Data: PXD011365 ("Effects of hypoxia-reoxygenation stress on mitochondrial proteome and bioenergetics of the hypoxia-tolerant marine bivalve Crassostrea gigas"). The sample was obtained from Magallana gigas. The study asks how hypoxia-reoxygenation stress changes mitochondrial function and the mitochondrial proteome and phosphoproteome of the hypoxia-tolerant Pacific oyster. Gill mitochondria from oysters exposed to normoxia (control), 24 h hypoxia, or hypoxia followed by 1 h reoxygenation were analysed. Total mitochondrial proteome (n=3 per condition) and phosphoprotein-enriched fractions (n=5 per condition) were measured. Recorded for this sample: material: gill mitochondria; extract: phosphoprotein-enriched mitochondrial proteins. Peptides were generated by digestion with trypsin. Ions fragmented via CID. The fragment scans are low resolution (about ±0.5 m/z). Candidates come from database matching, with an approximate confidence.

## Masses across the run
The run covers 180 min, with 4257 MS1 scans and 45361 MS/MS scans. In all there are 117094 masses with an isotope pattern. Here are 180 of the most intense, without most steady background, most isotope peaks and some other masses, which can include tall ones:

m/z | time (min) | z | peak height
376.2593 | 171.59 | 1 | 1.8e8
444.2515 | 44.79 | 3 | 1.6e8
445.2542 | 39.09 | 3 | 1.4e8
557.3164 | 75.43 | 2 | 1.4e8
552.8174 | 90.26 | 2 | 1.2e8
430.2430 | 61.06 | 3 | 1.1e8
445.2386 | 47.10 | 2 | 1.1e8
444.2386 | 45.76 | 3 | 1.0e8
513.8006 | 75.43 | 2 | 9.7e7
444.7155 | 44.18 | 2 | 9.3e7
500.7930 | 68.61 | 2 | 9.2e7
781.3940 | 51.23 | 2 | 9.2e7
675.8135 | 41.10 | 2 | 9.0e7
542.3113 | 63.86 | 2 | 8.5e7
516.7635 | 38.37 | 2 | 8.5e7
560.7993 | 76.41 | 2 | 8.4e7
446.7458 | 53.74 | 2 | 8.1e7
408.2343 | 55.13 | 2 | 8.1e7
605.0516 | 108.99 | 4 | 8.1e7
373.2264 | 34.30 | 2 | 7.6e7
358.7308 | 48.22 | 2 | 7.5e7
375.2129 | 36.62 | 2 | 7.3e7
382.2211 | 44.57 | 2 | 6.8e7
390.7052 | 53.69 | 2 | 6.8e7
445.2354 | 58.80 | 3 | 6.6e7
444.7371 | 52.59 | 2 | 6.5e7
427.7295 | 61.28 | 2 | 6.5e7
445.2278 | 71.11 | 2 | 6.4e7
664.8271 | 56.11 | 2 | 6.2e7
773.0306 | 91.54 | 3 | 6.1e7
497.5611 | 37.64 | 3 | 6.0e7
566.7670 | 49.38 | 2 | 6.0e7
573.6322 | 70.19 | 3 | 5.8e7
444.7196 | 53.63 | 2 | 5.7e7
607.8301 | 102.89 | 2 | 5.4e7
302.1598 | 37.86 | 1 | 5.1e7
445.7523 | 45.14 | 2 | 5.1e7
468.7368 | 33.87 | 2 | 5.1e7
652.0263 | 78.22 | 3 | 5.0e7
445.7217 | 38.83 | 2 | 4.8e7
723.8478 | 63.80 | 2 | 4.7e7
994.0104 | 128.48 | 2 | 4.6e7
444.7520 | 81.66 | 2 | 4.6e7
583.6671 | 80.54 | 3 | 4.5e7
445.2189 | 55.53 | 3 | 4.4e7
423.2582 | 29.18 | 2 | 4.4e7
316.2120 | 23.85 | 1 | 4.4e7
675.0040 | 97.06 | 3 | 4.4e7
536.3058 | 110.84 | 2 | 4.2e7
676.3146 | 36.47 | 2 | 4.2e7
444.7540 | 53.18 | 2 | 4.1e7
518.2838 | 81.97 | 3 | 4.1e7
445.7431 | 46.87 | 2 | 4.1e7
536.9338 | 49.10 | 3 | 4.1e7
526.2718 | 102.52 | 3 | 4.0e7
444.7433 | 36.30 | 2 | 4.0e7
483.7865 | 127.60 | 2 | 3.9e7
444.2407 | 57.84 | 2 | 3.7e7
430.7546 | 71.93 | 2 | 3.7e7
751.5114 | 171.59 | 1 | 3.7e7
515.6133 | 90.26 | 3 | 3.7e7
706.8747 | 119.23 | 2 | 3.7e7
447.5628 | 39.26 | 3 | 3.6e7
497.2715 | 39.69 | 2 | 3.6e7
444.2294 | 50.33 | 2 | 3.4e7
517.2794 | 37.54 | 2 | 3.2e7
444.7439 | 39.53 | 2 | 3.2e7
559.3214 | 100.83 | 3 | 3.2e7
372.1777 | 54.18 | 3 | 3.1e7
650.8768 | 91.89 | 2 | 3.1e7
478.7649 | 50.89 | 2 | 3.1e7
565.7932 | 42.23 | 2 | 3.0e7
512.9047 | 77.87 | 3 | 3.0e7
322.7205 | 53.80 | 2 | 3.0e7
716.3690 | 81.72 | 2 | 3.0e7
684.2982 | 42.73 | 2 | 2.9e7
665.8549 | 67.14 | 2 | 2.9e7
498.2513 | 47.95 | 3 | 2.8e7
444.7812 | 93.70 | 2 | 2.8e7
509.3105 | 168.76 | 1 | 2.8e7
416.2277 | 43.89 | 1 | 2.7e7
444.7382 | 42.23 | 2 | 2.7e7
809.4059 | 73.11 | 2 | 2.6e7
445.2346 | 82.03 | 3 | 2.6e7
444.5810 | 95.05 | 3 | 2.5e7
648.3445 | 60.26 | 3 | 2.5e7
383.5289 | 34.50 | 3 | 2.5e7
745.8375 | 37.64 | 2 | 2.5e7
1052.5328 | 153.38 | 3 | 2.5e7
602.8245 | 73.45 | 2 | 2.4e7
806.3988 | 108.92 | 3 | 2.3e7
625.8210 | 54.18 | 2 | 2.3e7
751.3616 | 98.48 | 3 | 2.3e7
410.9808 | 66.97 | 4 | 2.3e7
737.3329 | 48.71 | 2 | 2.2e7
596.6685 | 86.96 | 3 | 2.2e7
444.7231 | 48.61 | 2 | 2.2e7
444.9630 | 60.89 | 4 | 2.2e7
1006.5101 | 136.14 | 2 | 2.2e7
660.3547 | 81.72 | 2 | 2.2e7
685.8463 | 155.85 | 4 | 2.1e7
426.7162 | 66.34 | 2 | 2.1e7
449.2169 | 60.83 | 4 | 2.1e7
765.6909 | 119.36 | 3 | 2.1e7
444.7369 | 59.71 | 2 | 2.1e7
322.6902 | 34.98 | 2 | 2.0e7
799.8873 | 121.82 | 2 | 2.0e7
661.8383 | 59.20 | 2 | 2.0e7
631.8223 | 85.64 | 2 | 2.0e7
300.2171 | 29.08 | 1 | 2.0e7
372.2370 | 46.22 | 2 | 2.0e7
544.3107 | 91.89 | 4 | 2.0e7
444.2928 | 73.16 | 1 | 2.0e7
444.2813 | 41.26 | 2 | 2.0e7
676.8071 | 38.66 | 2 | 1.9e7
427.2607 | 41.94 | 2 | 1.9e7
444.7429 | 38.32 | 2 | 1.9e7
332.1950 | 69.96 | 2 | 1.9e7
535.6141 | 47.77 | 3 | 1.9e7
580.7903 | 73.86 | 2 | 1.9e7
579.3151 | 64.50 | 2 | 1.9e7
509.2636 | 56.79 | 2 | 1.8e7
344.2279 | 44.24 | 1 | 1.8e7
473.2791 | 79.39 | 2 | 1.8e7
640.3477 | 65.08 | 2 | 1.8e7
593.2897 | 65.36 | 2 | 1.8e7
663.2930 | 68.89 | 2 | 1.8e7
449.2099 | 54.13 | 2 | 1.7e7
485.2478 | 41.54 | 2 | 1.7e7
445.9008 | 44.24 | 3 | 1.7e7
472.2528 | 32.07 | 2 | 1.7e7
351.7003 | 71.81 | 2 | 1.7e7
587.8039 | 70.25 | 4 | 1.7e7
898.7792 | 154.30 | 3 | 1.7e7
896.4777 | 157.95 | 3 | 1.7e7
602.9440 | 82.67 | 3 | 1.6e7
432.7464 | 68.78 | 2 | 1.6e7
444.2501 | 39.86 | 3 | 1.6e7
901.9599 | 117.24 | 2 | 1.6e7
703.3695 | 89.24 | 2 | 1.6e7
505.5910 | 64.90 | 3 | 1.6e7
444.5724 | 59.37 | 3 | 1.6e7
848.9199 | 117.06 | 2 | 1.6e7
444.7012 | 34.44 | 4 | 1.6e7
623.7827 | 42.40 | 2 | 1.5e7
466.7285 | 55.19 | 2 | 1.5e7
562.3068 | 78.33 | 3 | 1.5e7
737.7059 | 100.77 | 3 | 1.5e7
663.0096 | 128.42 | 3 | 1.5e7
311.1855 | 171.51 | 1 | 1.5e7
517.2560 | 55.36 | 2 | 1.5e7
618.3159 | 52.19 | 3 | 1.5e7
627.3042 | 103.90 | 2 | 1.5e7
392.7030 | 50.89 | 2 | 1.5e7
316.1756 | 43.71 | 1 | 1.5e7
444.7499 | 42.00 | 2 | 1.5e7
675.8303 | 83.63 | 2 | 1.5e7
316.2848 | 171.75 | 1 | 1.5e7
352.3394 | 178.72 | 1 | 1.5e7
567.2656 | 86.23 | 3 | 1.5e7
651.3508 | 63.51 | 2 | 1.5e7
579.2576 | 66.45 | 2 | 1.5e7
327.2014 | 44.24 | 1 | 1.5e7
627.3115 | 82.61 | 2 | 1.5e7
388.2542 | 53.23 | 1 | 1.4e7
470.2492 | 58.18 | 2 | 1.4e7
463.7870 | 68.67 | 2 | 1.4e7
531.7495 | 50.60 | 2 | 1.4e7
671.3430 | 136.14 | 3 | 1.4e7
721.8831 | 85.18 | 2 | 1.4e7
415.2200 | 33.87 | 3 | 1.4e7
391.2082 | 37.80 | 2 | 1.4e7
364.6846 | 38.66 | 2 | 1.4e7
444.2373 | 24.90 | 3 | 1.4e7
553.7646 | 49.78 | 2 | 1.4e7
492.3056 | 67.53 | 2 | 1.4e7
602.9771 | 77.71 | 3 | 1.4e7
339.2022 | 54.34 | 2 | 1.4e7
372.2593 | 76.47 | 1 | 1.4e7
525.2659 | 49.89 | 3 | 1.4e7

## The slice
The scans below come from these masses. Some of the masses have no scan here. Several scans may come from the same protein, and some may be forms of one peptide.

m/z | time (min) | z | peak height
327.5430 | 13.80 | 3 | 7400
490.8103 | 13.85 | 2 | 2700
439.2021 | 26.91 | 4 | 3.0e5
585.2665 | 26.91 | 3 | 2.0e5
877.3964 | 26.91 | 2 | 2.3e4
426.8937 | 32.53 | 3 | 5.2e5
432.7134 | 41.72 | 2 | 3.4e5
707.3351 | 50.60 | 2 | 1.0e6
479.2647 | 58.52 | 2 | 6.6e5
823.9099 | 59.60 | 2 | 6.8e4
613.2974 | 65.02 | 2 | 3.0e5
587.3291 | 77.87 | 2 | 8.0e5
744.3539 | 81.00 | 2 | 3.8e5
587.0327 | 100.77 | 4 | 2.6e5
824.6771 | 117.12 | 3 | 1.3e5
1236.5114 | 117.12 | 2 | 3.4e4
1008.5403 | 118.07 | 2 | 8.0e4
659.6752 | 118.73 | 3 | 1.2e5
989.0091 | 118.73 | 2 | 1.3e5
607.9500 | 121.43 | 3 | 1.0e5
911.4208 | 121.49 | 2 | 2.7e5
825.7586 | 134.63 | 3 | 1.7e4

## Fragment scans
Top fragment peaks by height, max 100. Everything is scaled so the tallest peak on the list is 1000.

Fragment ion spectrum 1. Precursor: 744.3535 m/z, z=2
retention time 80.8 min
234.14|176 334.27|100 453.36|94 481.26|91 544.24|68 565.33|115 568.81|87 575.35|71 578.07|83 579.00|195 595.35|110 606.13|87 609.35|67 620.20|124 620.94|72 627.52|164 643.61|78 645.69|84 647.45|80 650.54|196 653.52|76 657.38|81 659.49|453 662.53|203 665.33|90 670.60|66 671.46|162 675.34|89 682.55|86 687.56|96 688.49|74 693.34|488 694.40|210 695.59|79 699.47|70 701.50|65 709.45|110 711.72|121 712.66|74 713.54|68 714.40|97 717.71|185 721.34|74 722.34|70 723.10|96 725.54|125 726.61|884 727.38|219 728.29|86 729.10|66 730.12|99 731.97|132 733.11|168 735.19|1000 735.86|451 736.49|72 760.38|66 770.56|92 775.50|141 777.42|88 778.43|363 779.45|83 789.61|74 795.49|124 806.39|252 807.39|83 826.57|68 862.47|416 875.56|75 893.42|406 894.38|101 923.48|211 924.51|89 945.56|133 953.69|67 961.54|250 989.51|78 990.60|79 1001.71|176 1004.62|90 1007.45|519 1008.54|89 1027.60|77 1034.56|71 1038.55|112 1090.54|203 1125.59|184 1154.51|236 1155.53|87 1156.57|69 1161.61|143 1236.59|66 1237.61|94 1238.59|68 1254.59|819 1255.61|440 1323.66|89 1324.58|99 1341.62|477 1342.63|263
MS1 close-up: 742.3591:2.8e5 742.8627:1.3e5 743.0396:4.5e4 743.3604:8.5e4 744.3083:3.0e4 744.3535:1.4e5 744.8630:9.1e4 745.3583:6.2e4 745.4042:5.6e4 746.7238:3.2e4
Top candidate: GLYFNSLKDSESQ - very strong, 99%
From: 28S ribosomal protein S34, mitochondrial (CGI_10025756, K1RJH1, Magallana gigas)
Peak labels:
234.14 y2
334.27 b3
481.26 b4
565.33 y5
595.35 b5
659.49 y11++
665.33 b6-NH3
693.34 y6
694.40 y6 iso1
735.19 p-H2O++
777.42 b7-H2O
795.49 b7
806.39 y7
807.39 y7 iso1
893.42 y8
894.38 y8 iso1
923.48 b8
924.51 b8 iso1
989.51 y9-H2O
1007.45 y9
1008.54 y9 iso1
1038.55 b9
1125.59 b10
1154.51 y10
1155.53 y10 iso1
1236.59 b11-H2O
1237.61 b11-NH3
1238.59 b11-NH3 iso1
1254.59 b11
1255.61 b11 iso1
1323.66 b12-H2O
1324.58 b12-NH3
1341.62 b12
1342.63 b12 iso1

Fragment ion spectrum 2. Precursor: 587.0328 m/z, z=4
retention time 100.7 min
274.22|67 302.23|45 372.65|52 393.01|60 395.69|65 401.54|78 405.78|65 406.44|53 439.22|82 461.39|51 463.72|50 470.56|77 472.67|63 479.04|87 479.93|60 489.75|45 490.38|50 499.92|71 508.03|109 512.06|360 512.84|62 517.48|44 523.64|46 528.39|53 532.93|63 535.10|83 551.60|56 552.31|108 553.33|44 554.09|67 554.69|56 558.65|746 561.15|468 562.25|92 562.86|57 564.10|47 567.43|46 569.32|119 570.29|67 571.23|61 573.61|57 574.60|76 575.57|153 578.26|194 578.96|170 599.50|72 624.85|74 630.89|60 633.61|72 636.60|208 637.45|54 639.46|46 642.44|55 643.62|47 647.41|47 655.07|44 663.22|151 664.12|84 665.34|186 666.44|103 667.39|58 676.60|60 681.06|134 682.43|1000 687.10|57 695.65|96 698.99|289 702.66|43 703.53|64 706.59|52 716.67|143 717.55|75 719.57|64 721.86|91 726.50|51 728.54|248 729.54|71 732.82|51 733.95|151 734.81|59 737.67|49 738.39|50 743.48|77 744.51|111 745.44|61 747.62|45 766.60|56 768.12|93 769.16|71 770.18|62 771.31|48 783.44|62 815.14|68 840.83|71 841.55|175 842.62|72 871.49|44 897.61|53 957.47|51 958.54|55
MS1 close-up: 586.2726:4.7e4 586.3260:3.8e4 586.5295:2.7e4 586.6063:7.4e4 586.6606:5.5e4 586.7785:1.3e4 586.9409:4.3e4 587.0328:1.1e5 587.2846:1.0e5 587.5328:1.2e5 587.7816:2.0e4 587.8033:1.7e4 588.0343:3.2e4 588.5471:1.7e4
Top candidate: DWHLIPKEEEEEFC[Carbamidomethyl]KIDK - very strong, 99%
From: 28S ribosomal protein S34, mitochondrial (CGI_10025756, K1RJH1, Magallana gigas)
Peak labels:
302.23 b2
439.22 b3
552.31 b4
553.33 b4 iso1
561.15 y13+++
636.60 y15+++
663.22 y5
665.34 b5
666.44 b5 iso1
682.43 y16+++
695.65 b16+++ or b11-NH3++
728.54 y11++
733.95 b17+++
744.51 b6-H2O or y17+++

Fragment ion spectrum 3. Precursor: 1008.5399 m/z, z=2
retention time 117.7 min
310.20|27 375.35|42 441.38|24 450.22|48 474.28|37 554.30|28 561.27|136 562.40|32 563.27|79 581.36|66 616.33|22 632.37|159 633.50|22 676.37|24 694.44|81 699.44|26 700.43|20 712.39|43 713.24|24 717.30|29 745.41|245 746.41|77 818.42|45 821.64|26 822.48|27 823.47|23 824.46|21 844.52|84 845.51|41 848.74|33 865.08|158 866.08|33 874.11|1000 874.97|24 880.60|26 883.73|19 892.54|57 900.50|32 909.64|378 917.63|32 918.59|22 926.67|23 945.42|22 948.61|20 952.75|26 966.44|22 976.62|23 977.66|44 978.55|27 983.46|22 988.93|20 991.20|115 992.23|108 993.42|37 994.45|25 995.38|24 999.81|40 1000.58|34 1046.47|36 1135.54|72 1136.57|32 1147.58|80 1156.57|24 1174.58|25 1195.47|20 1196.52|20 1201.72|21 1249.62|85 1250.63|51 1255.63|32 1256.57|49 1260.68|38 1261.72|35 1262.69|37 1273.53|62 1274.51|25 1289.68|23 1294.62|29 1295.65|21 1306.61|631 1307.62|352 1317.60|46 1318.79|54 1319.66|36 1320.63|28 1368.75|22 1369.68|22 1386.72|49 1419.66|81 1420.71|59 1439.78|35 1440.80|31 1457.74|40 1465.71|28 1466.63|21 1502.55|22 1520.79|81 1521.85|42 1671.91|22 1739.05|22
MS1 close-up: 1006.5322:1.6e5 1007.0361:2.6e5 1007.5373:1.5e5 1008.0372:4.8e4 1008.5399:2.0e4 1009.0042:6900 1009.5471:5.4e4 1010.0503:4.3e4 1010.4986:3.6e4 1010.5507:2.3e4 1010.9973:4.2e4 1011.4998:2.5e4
Top candidate: none found

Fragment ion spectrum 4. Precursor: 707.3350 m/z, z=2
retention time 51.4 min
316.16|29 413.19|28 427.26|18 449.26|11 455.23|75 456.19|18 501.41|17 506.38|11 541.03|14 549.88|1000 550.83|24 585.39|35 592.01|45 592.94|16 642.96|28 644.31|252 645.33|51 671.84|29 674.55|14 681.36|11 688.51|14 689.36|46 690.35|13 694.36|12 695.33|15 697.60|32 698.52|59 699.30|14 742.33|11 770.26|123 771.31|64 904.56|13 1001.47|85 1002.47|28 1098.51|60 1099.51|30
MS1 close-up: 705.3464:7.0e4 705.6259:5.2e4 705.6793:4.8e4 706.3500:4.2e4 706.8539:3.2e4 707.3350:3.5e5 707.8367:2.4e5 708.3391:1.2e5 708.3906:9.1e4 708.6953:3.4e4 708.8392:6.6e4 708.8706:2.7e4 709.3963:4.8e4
Top candidate: [Acetyl]-SDAPPPYPGNQTK - very strong, 99%
From: LITAF domain-containing protein (A0A8W8P3P5, Magallana gigas)
Peak labels:
316.16 b3
413.19 b4
549.88 y10++
585.39 y11++
642.96 y12++
644.31 y6
645.33 y6 iso1
698.52 p-H2O++
770.26 b7
771.31 b7 iso1
1001.47 y9
1002.47 y9 iso1
1098.51 y10
1099.51 y10 iso1

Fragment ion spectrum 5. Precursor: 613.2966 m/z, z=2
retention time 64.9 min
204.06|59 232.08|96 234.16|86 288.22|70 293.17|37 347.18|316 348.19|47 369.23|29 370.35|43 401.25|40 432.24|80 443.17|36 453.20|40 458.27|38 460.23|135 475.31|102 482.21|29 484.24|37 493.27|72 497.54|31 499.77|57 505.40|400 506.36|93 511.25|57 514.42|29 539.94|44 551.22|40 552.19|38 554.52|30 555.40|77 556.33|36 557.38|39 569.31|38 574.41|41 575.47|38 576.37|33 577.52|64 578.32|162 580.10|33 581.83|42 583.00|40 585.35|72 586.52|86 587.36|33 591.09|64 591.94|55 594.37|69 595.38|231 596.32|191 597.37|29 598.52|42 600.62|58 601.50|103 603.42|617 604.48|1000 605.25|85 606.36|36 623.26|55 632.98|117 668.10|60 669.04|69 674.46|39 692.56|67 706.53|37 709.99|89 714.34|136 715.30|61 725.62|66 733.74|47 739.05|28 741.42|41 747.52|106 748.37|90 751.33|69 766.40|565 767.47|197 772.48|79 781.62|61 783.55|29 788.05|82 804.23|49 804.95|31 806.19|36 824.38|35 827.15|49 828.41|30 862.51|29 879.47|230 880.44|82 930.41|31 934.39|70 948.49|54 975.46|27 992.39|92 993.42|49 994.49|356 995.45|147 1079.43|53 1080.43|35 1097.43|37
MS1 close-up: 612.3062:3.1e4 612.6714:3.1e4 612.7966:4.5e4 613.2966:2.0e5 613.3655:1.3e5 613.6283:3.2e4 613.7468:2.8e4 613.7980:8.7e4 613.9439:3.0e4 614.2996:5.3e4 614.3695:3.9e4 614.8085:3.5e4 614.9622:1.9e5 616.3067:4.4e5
Top candidate: C[Carbamidomethyl]ADLYQQLSK - very strong, 99%
From: Protein MIX23 (A0A8W8J305, Magallana gigas)
Peak labels:
204.06 a2
232.08 b2
234.16 y2
347.18 y3 or b3
432.24 a4
458.27 y4-NH3
460.23 b4
475.31 y4
585.35 y5-H2O
603.42 y5
604.48 p-H2O++
623.26 b5
751.33 b6
766.40 y6
767.47 y6 iso1
862.51 y7-NH3
879.47 y7
880.44 y7 iso1
975.46 b8-NH3
992.39 b8
993.42 b8 iso1
994.49 y8
995.45 y8 iso1
1079.43 b9
1080.43 b9 iso1

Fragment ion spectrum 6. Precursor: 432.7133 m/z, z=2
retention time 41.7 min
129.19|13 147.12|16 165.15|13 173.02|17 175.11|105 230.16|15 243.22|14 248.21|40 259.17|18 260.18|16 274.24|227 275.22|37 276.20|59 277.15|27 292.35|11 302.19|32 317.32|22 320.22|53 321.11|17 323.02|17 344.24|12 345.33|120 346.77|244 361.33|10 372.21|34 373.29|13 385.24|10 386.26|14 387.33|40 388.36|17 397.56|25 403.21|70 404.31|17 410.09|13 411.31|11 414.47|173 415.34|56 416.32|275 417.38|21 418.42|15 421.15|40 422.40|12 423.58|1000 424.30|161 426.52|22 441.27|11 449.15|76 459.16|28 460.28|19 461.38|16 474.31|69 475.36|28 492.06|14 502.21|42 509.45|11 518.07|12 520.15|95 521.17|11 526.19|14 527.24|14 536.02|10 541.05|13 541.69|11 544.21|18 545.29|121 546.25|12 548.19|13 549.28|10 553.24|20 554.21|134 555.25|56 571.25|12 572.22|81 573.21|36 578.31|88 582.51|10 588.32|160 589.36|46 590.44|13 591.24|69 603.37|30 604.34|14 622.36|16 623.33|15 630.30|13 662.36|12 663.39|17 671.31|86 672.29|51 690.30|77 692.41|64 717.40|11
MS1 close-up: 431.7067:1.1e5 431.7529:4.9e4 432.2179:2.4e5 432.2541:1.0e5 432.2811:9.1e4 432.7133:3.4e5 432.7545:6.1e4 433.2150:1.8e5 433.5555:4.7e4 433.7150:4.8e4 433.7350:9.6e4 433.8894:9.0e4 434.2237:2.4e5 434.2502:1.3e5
Top candidate: GDFEAAVR - very strong, 99%
From: MICOS complex subunit MIC60 (A0A8W8IMY3, Magallana gigas)
Peak labels:
175.11 y1
274.24 y2
302.19 b3-H2O
320.22 b3
345.33 y3
346.77 y6++
416.32 y4
417.38 y4 iso1
421.15 a4
423.58 p-H2O++
449.15 b4
502.21 b5-H2O
520.15 b5
521.17 b5 iso1
545.29 y5
546.25 y5 iso1
591.24 b6
690.30 b7
692.41 y6

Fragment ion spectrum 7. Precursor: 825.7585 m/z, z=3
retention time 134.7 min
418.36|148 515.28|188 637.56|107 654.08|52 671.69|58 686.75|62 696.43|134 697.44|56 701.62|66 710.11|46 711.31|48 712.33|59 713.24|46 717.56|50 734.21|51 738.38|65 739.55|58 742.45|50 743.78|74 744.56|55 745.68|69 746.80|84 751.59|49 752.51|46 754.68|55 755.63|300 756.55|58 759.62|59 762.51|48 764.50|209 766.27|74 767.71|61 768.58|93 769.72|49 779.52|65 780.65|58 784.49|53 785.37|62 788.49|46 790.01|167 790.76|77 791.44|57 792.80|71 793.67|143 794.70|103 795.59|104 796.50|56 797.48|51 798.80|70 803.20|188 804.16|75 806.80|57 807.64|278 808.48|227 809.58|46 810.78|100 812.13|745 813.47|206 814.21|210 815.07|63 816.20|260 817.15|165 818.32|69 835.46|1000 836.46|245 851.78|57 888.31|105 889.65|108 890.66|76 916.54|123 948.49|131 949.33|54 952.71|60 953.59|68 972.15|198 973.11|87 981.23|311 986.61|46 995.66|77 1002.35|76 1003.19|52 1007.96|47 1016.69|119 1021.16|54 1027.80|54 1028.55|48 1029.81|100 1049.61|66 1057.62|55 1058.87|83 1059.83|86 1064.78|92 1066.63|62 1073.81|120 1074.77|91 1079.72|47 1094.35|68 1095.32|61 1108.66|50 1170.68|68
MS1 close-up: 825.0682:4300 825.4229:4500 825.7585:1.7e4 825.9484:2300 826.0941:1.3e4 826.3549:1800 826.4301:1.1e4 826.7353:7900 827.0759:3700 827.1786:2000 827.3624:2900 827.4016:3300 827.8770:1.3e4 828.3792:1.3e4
Top candidate: DTLNAPINFAIQQTLPTGYQNR - weak, 50%; or DTLNAPINFALQQTLPTGYQNR - weak, 50%
The I/L forms fit the peaks equally well.
From: Cadherin domain-containing protein (A0A8W8I3D6, Magallana gigas)
Peak labels (top candidate):
418.36 y7++
515.28 b5
637.56 y5
738.38 y6
755.63 b14-H2O++
764.50 b14++
812.13 b15-H2O++
835.46 y7
836.46 y7 iso1
948.49 y8
949.33 y8 iso1
972.15 y17-H2O++
981.23 y17++
986.61 b9
1016.69 y18++
1049.61 y9
1057.62 b10
1073.81 y19++
1170.68 b11

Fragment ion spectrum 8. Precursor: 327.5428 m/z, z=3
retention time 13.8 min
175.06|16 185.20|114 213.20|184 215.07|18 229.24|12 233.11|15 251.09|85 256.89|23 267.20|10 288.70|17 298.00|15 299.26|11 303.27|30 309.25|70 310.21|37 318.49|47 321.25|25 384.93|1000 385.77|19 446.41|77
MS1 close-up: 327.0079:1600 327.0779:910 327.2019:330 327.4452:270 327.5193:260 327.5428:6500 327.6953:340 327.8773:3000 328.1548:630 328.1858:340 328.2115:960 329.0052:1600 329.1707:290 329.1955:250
Top candidate: VIPAKPVEK - strong, 90%
From: MICOS complex subunit MIC60 (A0A8W8IMY3, Magallana gigas)
Peak labels:
185.20 a2
213.20 b2
251.09 y7-H2O+++
256.89 y7+++
384.93 y7++

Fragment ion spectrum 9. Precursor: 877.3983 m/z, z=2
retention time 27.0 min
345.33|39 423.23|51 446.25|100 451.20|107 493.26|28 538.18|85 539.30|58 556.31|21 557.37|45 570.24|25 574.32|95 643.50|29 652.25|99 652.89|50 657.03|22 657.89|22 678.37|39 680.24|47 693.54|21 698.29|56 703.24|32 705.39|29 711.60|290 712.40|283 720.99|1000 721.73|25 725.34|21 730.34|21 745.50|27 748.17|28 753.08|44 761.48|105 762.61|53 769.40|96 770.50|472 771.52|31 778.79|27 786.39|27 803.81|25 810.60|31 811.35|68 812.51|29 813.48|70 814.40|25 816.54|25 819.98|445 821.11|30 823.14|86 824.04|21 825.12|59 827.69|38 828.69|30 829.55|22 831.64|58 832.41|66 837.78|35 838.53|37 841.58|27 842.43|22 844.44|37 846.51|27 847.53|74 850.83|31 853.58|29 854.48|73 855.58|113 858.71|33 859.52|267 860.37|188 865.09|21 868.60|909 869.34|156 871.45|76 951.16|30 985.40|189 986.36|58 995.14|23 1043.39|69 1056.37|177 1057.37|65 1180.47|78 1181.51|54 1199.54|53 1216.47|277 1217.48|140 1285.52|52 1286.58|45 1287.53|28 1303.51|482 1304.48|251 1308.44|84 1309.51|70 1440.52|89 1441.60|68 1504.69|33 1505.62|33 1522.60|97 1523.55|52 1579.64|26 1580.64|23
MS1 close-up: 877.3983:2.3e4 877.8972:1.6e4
Top candidate: DVVHSC[Carbamidomethyl]ANC[Carbamidomethyl]HQTIGR - very strong, 99%
From: a variant or close relative of LITAF domain-containing protein (A0A8W8P3P5, Magallana gigas)
Peak labels:
345.33 y3
423.23 a4
446.25 y4
451.20 b4
538.18 b5
556.31 y5-H2O
574.32 y5
652.25 y11++
680.24 b6-H2O
698.29 b6
720.99 y12++
761.48 y13-H2O++
769.40 b7
770.50 y13++
819.98 y14++
868.60 p-H2O++
869.34 p-NH3++
871.45 y7
985.40 y8
986.36 y8 iso1
1043.39 b9
1056.37 y9
1057.37 y9 iso1
1180.47 b10
1181.51 b10 iso1
1199.54 y10-NH3
1216.47 y10
1217.48 y10 iso1
1285.52 y11-H2O
1303.51 y11
1304.48 y11 iso1
1308.44 b11
1309.51 b11 iso1
1440.52 y12
1441.60 y12 iso1
1504.69 b13-H2O
1522.60 b13
1523.55 b13 iso1
1579.64 b14
1580.64 b14 iso1

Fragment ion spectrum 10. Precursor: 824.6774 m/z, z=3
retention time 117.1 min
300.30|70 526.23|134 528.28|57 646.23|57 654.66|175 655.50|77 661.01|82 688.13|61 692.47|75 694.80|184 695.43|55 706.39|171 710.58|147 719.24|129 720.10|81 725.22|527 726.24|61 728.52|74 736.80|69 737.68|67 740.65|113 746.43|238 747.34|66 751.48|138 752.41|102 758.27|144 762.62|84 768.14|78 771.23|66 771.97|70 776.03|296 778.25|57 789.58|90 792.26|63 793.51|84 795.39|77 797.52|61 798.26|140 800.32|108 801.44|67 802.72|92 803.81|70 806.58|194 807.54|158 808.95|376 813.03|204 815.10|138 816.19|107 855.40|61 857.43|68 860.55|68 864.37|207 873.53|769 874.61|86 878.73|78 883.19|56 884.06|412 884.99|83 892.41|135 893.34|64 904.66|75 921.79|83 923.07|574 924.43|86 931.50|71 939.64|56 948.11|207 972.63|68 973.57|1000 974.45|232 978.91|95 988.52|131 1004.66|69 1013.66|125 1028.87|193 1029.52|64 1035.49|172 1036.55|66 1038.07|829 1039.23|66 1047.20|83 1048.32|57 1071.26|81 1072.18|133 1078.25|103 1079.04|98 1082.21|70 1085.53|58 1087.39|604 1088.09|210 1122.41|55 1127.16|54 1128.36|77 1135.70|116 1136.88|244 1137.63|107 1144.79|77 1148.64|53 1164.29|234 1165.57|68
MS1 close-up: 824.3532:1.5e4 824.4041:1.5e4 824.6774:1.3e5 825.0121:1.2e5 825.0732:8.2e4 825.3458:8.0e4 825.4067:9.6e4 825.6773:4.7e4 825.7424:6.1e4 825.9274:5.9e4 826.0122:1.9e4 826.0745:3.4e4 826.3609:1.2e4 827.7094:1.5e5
Top candidate: ALDFMQSELEC[Carbamidomethyl]C[Carbamidomethyl]GGQGYTDYK - very strong, 99%
From: Tetraspanin (A0A8W8NGM1, Magallana gigas)
Peak labels:
300.30 b3
526.23 y4
706.39 b6
719.24 y12++
746.43 y6
747.34 y6 iso1
776.03 y13++
793.51 b7
857.43 y7-NH3
884.06 y15++
892.41 b16++
931.50 y8
948.11 y16++
973.57 b17++
988.52 y9
1013.66 y17++
1035.49 b9
1036.55 b9 iso1
1087.39 y18++
1148.64 y10

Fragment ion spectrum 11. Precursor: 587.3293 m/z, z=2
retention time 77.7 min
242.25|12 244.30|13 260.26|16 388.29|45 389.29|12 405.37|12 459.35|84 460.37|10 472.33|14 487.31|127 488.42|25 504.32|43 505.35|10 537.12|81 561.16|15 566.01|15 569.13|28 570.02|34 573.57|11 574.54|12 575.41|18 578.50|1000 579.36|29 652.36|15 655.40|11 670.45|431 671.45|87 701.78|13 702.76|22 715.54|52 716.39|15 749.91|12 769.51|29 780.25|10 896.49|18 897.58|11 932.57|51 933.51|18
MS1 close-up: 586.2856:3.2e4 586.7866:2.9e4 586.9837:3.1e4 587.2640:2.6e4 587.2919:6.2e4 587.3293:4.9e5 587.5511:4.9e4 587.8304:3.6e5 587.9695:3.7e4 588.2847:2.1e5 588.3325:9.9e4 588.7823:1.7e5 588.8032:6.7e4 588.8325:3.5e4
Top candidate: QIYVPTPDIK - very strong, 99%
From: AFG3-like protein 2 (CGI_10019392, K1PNC7, Magallana gigas)
Peak labels:
260.26 y2
388.29 b3-NH3
389.29 b3-NH3 iso1
487.31 b4-NH3
488.42 b4-NH3 iso1
504.32 b4
505.35 b4 iso1
578.50 p-H2O++
670.45 y6
671.45 y6 iso1
769.51 y7
932.57 y8
933.51 y8 iso1

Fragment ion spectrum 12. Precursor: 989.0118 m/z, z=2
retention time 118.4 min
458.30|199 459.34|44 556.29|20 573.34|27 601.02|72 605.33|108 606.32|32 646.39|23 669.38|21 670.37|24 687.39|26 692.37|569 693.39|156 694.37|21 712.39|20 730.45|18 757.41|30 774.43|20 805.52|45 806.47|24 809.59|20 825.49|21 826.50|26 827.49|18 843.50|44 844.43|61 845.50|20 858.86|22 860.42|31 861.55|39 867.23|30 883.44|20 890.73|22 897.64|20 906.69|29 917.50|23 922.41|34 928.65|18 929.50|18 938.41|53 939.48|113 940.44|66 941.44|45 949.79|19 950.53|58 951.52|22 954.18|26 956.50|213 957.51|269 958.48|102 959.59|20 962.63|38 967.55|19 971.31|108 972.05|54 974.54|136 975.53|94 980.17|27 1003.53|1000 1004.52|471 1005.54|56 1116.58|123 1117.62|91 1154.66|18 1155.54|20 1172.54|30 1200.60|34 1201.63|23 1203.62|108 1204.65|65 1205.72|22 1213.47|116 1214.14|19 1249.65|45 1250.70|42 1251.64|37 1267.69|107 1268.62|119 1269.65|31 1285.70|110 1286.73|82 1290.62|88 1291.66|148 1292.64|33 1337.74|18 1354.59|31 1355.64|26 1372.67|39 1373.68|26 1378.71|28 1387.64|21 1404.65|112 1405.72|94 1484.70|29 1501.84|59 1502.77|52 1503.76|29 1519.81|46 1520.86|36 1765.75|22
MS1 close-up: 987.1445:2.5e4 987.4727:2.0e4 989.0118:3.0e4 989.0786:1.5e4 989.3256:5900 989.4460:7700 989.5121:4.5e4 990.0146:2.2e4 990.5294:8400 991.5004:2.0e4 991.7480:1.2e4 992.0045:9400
Top candidate: IMNTLNSSLPTISFPADR - very strong, 99%
From: Protein MIX23 (A0A8W8J305, Magallana gigas)
Peak labels:
458.30 y4
459.34 y4 iso1
556.29 b5-NH3
573.34 b5
605.33 y5
606.32 y5 iso1
669.38 b6-H2O
670.37 b6-NH3
687.39 b6
692.37 y6
693.39 y6 iso1
757.41 b7-NH3
774.43 b7
805.52 y7
806.47 y7 iso1
843.50 b8-H2O
844.43 b8-NH3
845.50 b8-NH3 iso1
861.55 b8
956.50 b9-H2O
957.51 b9-NH3
958.48 b9-NH3 iso1
974.54 b9
975.53 b9 iso1
1003.53 y9
1004.52 y9 iso1
1116.58 y10
1117.62 y10 iso1
1154.66 b11-H2O
1155.54 b11-NH3
1172.54 b11
1203.62 y11
1204.65 y11 iso1
1267.69 b12-H2O
1268.62 b12-NH3
1269.65 b12-NH3 iso1
1285.70 b12
1286.73 b12 iso1
1290.62 y12
1372.67 b13
1373.68 b13 iso1
1387.64 y13-NH3
1404.65 y13
1405.72 y13 iso1
1501.84 b14-H2O
1519.81 b14
1520.86 b14 iso1

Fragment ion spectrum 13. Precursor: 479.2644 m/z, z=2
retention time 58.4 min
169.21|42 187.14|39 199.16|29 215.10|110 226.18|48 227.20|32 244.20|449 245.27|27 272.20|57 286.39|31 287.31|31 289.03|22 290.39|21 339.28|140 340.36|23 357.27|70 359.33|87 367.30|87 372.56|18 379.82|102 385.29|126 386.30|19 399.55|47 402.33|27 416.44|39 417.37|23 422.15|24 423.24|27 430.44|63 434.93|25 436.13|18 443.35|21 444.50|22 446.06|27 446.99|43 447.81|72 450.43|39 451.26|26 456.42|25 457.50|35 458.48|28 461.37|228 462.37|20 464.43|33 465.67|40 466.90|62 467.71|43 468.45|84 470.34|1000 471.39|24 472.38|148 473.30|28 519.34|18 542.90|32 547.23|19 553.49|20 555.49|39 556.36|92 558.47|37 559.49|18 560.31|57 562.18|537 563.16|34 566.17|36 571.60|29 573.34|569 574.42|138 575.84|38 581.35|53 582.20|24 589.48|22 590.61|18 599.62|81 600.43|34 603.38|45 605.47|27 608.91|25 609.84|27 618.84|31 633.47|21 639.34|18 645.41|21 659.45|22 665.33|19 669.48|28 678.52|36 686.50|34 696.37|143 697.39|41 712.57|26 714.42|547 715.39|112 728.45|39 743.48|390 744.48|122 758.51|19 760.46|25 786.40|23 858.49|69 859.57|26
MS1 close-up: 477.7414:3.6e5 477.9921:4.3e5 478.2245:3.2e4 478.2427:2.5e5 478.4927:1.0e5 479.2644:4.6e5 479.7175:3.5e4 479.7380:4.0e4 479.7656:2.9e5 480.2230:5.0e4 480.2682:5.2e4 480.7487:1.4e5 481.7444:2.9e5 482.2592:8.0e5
Top candidate: VDGLTIDPK - very strong, 99%
From: AFG3-like protein 2 (CGI_10019392, K1PNC7, Magallana gigas)
Peak labels:
187.14 a2
215.10 b2
226.18 y2-H2O
244.20 y2 or a3
272.20 b3
359.33 y3
367.30 b4-H2O
385.29 b4
386.30 b4 iso1
470.34 p-H2O++
472.38 y4
473.30 y4 iso1
556.36 y5-NH3
573.34 y5
574.42 y5 iso1
581.35 b6-H2O
582.20 b6-H2O iso1
686.50 y6
696.37 b7-H2O
697.39 b7-H2O iso1
714.42 b7
715.39 b7 iso1
743.48 y7
744.48 y7 iso1
858.49 y8
859.57 y8 iso1

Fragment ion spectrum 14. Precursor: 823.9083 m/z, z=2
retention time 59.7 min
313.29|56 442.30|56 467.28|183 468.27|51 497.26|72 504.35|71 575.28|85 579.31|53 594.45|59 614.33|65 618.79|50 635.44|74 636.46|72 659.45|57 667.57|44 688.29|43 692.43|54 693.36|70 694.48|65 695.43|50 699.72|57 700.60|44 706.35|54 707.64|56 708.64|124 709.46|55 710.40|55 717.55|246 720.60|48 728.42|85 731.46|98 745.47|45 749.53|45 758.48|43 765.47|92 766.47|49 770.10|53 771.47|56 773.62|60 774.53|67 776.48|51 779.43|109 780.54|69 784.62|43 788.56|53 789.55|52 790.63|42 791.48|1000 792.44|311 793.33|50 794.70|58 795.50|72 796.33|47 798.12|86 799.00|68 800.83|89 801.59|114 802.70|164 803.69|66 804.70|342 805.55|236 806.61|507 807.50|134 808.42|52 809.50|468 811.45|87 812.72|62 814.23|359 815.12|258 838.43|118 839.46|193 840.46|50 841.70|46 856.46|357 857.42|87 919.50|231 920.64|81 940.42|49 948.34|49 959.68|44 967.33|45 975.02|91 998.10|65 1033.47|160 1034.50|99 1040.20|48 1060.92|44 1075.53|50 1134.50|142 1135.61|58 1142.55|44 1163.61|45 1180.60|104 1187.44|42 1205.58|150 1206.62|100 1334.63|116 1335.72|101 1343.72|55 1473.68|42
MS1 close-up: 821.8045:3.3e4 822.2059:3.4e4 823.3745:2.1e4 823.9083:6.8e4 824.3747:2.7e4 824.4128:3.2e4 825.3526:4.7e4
Top candidate: NVVEATNQPNLYER - very strong, 99%
From: Dynein beta chain, ciliary (CGI_10005381, K1PAG1, Magallana gigas)
Peak labels:
313.29 b3
442.30 b4
467.28 y3
468.27 y3 iso1
614.33 b6
710.40 b7-H2O
717.55 y12++
728.42 b7
791.48 y6
792.44 y6 iso1
838.43 b8-H2O
839.46 b8-NH3
840.46 b8-NH3 iso1
856.46 b8
857.42 b8 iso1
919.50 y7
920.64 y7 iso1
1033.47 y8
1034.50 y8 iso1
1134.50 y9
1135.61 y9 iso1
1163.61 b11-NH3
1180.60 b11
1205.58 y10
1206.62 y10 iso1
1334.63 y11
1335.72 y11 iso1
1343.72 b12

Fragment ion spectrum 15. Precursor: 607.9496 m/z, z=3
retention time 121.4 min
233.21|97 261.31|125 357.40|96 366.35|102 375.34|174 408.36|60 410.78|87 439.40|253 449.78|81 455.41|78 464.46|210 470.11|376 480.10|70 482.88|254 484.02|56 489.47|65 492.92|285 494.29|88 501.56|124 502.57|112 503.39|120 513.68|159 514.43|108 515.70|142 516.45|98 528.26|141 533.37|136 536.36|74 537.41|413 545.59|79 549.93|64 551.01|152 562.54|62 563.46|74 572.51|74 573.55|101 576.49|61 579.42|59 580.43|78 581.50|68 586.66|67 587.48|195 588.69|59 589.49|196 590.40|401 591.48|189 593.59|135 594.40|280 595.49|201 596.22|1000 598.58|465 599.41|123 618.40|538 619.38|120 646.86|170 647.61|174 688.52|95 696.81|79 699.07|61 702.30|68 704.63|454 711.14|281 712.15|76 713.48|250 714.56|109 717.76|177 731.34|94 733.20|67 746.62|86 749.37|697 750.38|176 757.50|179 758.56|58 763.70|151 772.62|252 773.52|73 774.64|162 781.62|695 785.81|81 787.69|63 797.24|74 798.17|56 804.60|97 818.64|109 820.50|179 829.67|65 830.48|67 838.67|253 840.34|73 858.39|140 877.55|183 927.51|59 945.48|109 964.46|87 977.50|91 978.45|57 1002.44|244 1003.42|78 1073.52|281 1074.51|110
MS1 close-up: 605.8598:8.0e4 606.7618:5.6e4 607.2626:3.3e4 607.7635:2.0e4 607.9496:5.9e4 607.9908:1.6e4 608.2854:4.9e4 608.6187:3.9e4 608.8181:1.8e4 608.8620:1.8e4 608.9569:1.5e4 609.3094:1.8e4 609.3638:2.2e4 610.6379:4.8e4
Top candidate: LFFGEYTSGAMDDLQK - very strong, 99%
From: AFG3-like protein 2 (CGI_10019392, K1PNC7, Magallana gigas)
Peak labels:
233.21 a2 or b4++
261.31 b2
375.34 y6++
408.36 b3
439.40 y8++
482.88 y9++
503.39 y4
533.37 y10++
537.41 b10++
594.40 b5
618.40 y5
619.38 y5 iso1
717.76 b13++
731.34 y6-H2O
749.37 y6
750.38 y6 iso1
757.50 b6
758.56 b6 iso1
774.64 b14++
781.62 y14++
820.50 y7
838.67 b15++
858.39 b7
877.55 y8
927.51 b8-H2O
945.48 b8
964.46 y9
1002.44 b9
1003.42 b9 iso1
1073.52 b10
1074.51 b10 iso1

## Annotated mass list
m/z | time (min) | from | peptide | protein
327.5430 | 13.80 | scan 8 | VIPAKPVEK | MICOS complex subunit MIC60 (A0A8W8IMY3)
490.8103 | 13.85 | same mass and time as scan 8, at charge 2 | VIPAKPVEK | MICOS complex subunit MIC60 (A0A8W8IMY3)
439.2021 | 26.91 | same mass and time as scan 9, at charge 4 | DVVHSC[Carbamidomethyl]ANC[Carbamidomethyl]HQTIGR | a variant or close relative of LITAF domain-containing protein (A0A8W8P3P5)
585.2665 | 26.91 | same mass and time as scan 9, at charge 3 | DVVHSC[Carbamidomethyl]ANC[Carbamidomethyl]HQTIGR | a variant or close relative of LITAF domain-containing protein (A0A8W8P3P5)
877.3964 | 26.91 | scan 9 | DVVHSC[Carbamidomethyl]ANC[Carbamidomethyl]HQTIGR | a variant or close relative of LITAF domain-containing protein (A0A8W8P3P5)
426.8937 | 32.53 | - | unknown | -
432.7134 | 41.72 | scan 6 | GDFEAAVR | MICOS complex subunit MIC60 (A0A8W8IMY3)
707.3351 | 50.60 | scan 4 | [Acetyl]-SDAPPPYPGNQTK | LITAF domain-containing protein (A0A8W8P3P5)
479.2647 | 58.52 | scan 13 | VDGLTIDPK | AFG3-like protein 2 (K1PNC7)
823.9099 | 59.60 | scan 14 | NVVEATNQPNLYER | Dynein beta chain, ciliary (K1PAG1)
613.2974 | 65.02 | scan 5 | C[Carbamidomethyl]ADLYQQLSK | Protein MIX23 (A0A8W8J305)
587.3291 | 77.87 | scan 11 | QIYVPTPDIK | AFG3-like protein 2 (K1PNC7)
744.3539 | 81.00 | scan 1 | GLYFNSLKDSESQ | 28S ribosomal protein S34, mitochondrial (K1RJH1)
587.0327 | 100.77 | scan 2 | DWHLIPKEEEEEFC[Carbamidomethyl]KIDK | 28S ribosomal protein S34, mitochondrial (K1RJH1)
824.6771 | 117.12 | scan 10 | ALDFMQSELEC[Carbamidomethyl]C[Carbamidomethyl]GGQGYTDYK | Tetraspanin (A0A8W8NGM1)
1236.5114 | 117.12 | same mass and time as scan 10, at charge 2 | ALDFMQSELEC[Carbamidomethyl]C[Carbamidomethyl]GGQGYTDYK | Tetraspanin (A0A8W8NGM1)
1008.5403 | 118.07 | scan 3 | unknown | -
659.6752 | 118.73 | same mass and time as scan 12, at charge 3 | IMNTLNSSLPTISFPADR | Protein MIX23 (A0A8W8J305)
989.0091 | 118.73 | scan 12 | IMNTLNSSLPTISFPADR | Protein MIX23 (A0A8W8J305)
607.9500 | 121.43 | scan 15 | LFFGEYTSGAMDDLQK | AFG3-like protein 2 (K1PNC7)
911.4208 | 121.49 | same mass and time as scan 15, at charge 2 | LFFGEYTSGAMDDLQK | AFG3-like protein 2 (K1PNC7)
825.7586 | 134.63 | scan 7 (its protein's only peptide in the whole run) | DTLNAPINFAIQQTLPTGYQNR (I or L uncertain) | Cadherin domain-containing protein (A0A8W8I3D6) (rests on one peptide)

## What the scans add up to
- Scans 1 and 2: 2 peptides of 28S ribosomal protein S34, mitochondrial (CGI_10025756, K1RJH1, Magallana gigas). These scans cover residues 89-106 and 161-173 of its 175 residues.
- Scans 4 and 9: 2 peptides of LITAF domain-containing protein (A0A8W8P3P5, Magallana gigas) or of its close relatives.
- Scans 5 and 12: 2 peptides of Protein MIX23 (A0A8W8J305, Magallana gigas). These scans cover residues 37-54 and 58-67 of its 151 residues.
- Scans 6 and 8: 2 peptides of MICOS complex subunit MIC60 (A0A8W8IMY3, Magallana gigas). These scans cover residues 105-113 and 638-645 of its 691 residues.
- Scans 11, 13 and 15: 3 peptides of AFG3-like protein 2 (CGI_10019392, K1PNC7, Magallana gigas). These scans cover residues 202-210, 489-498 and 652-667 of its 834 residues.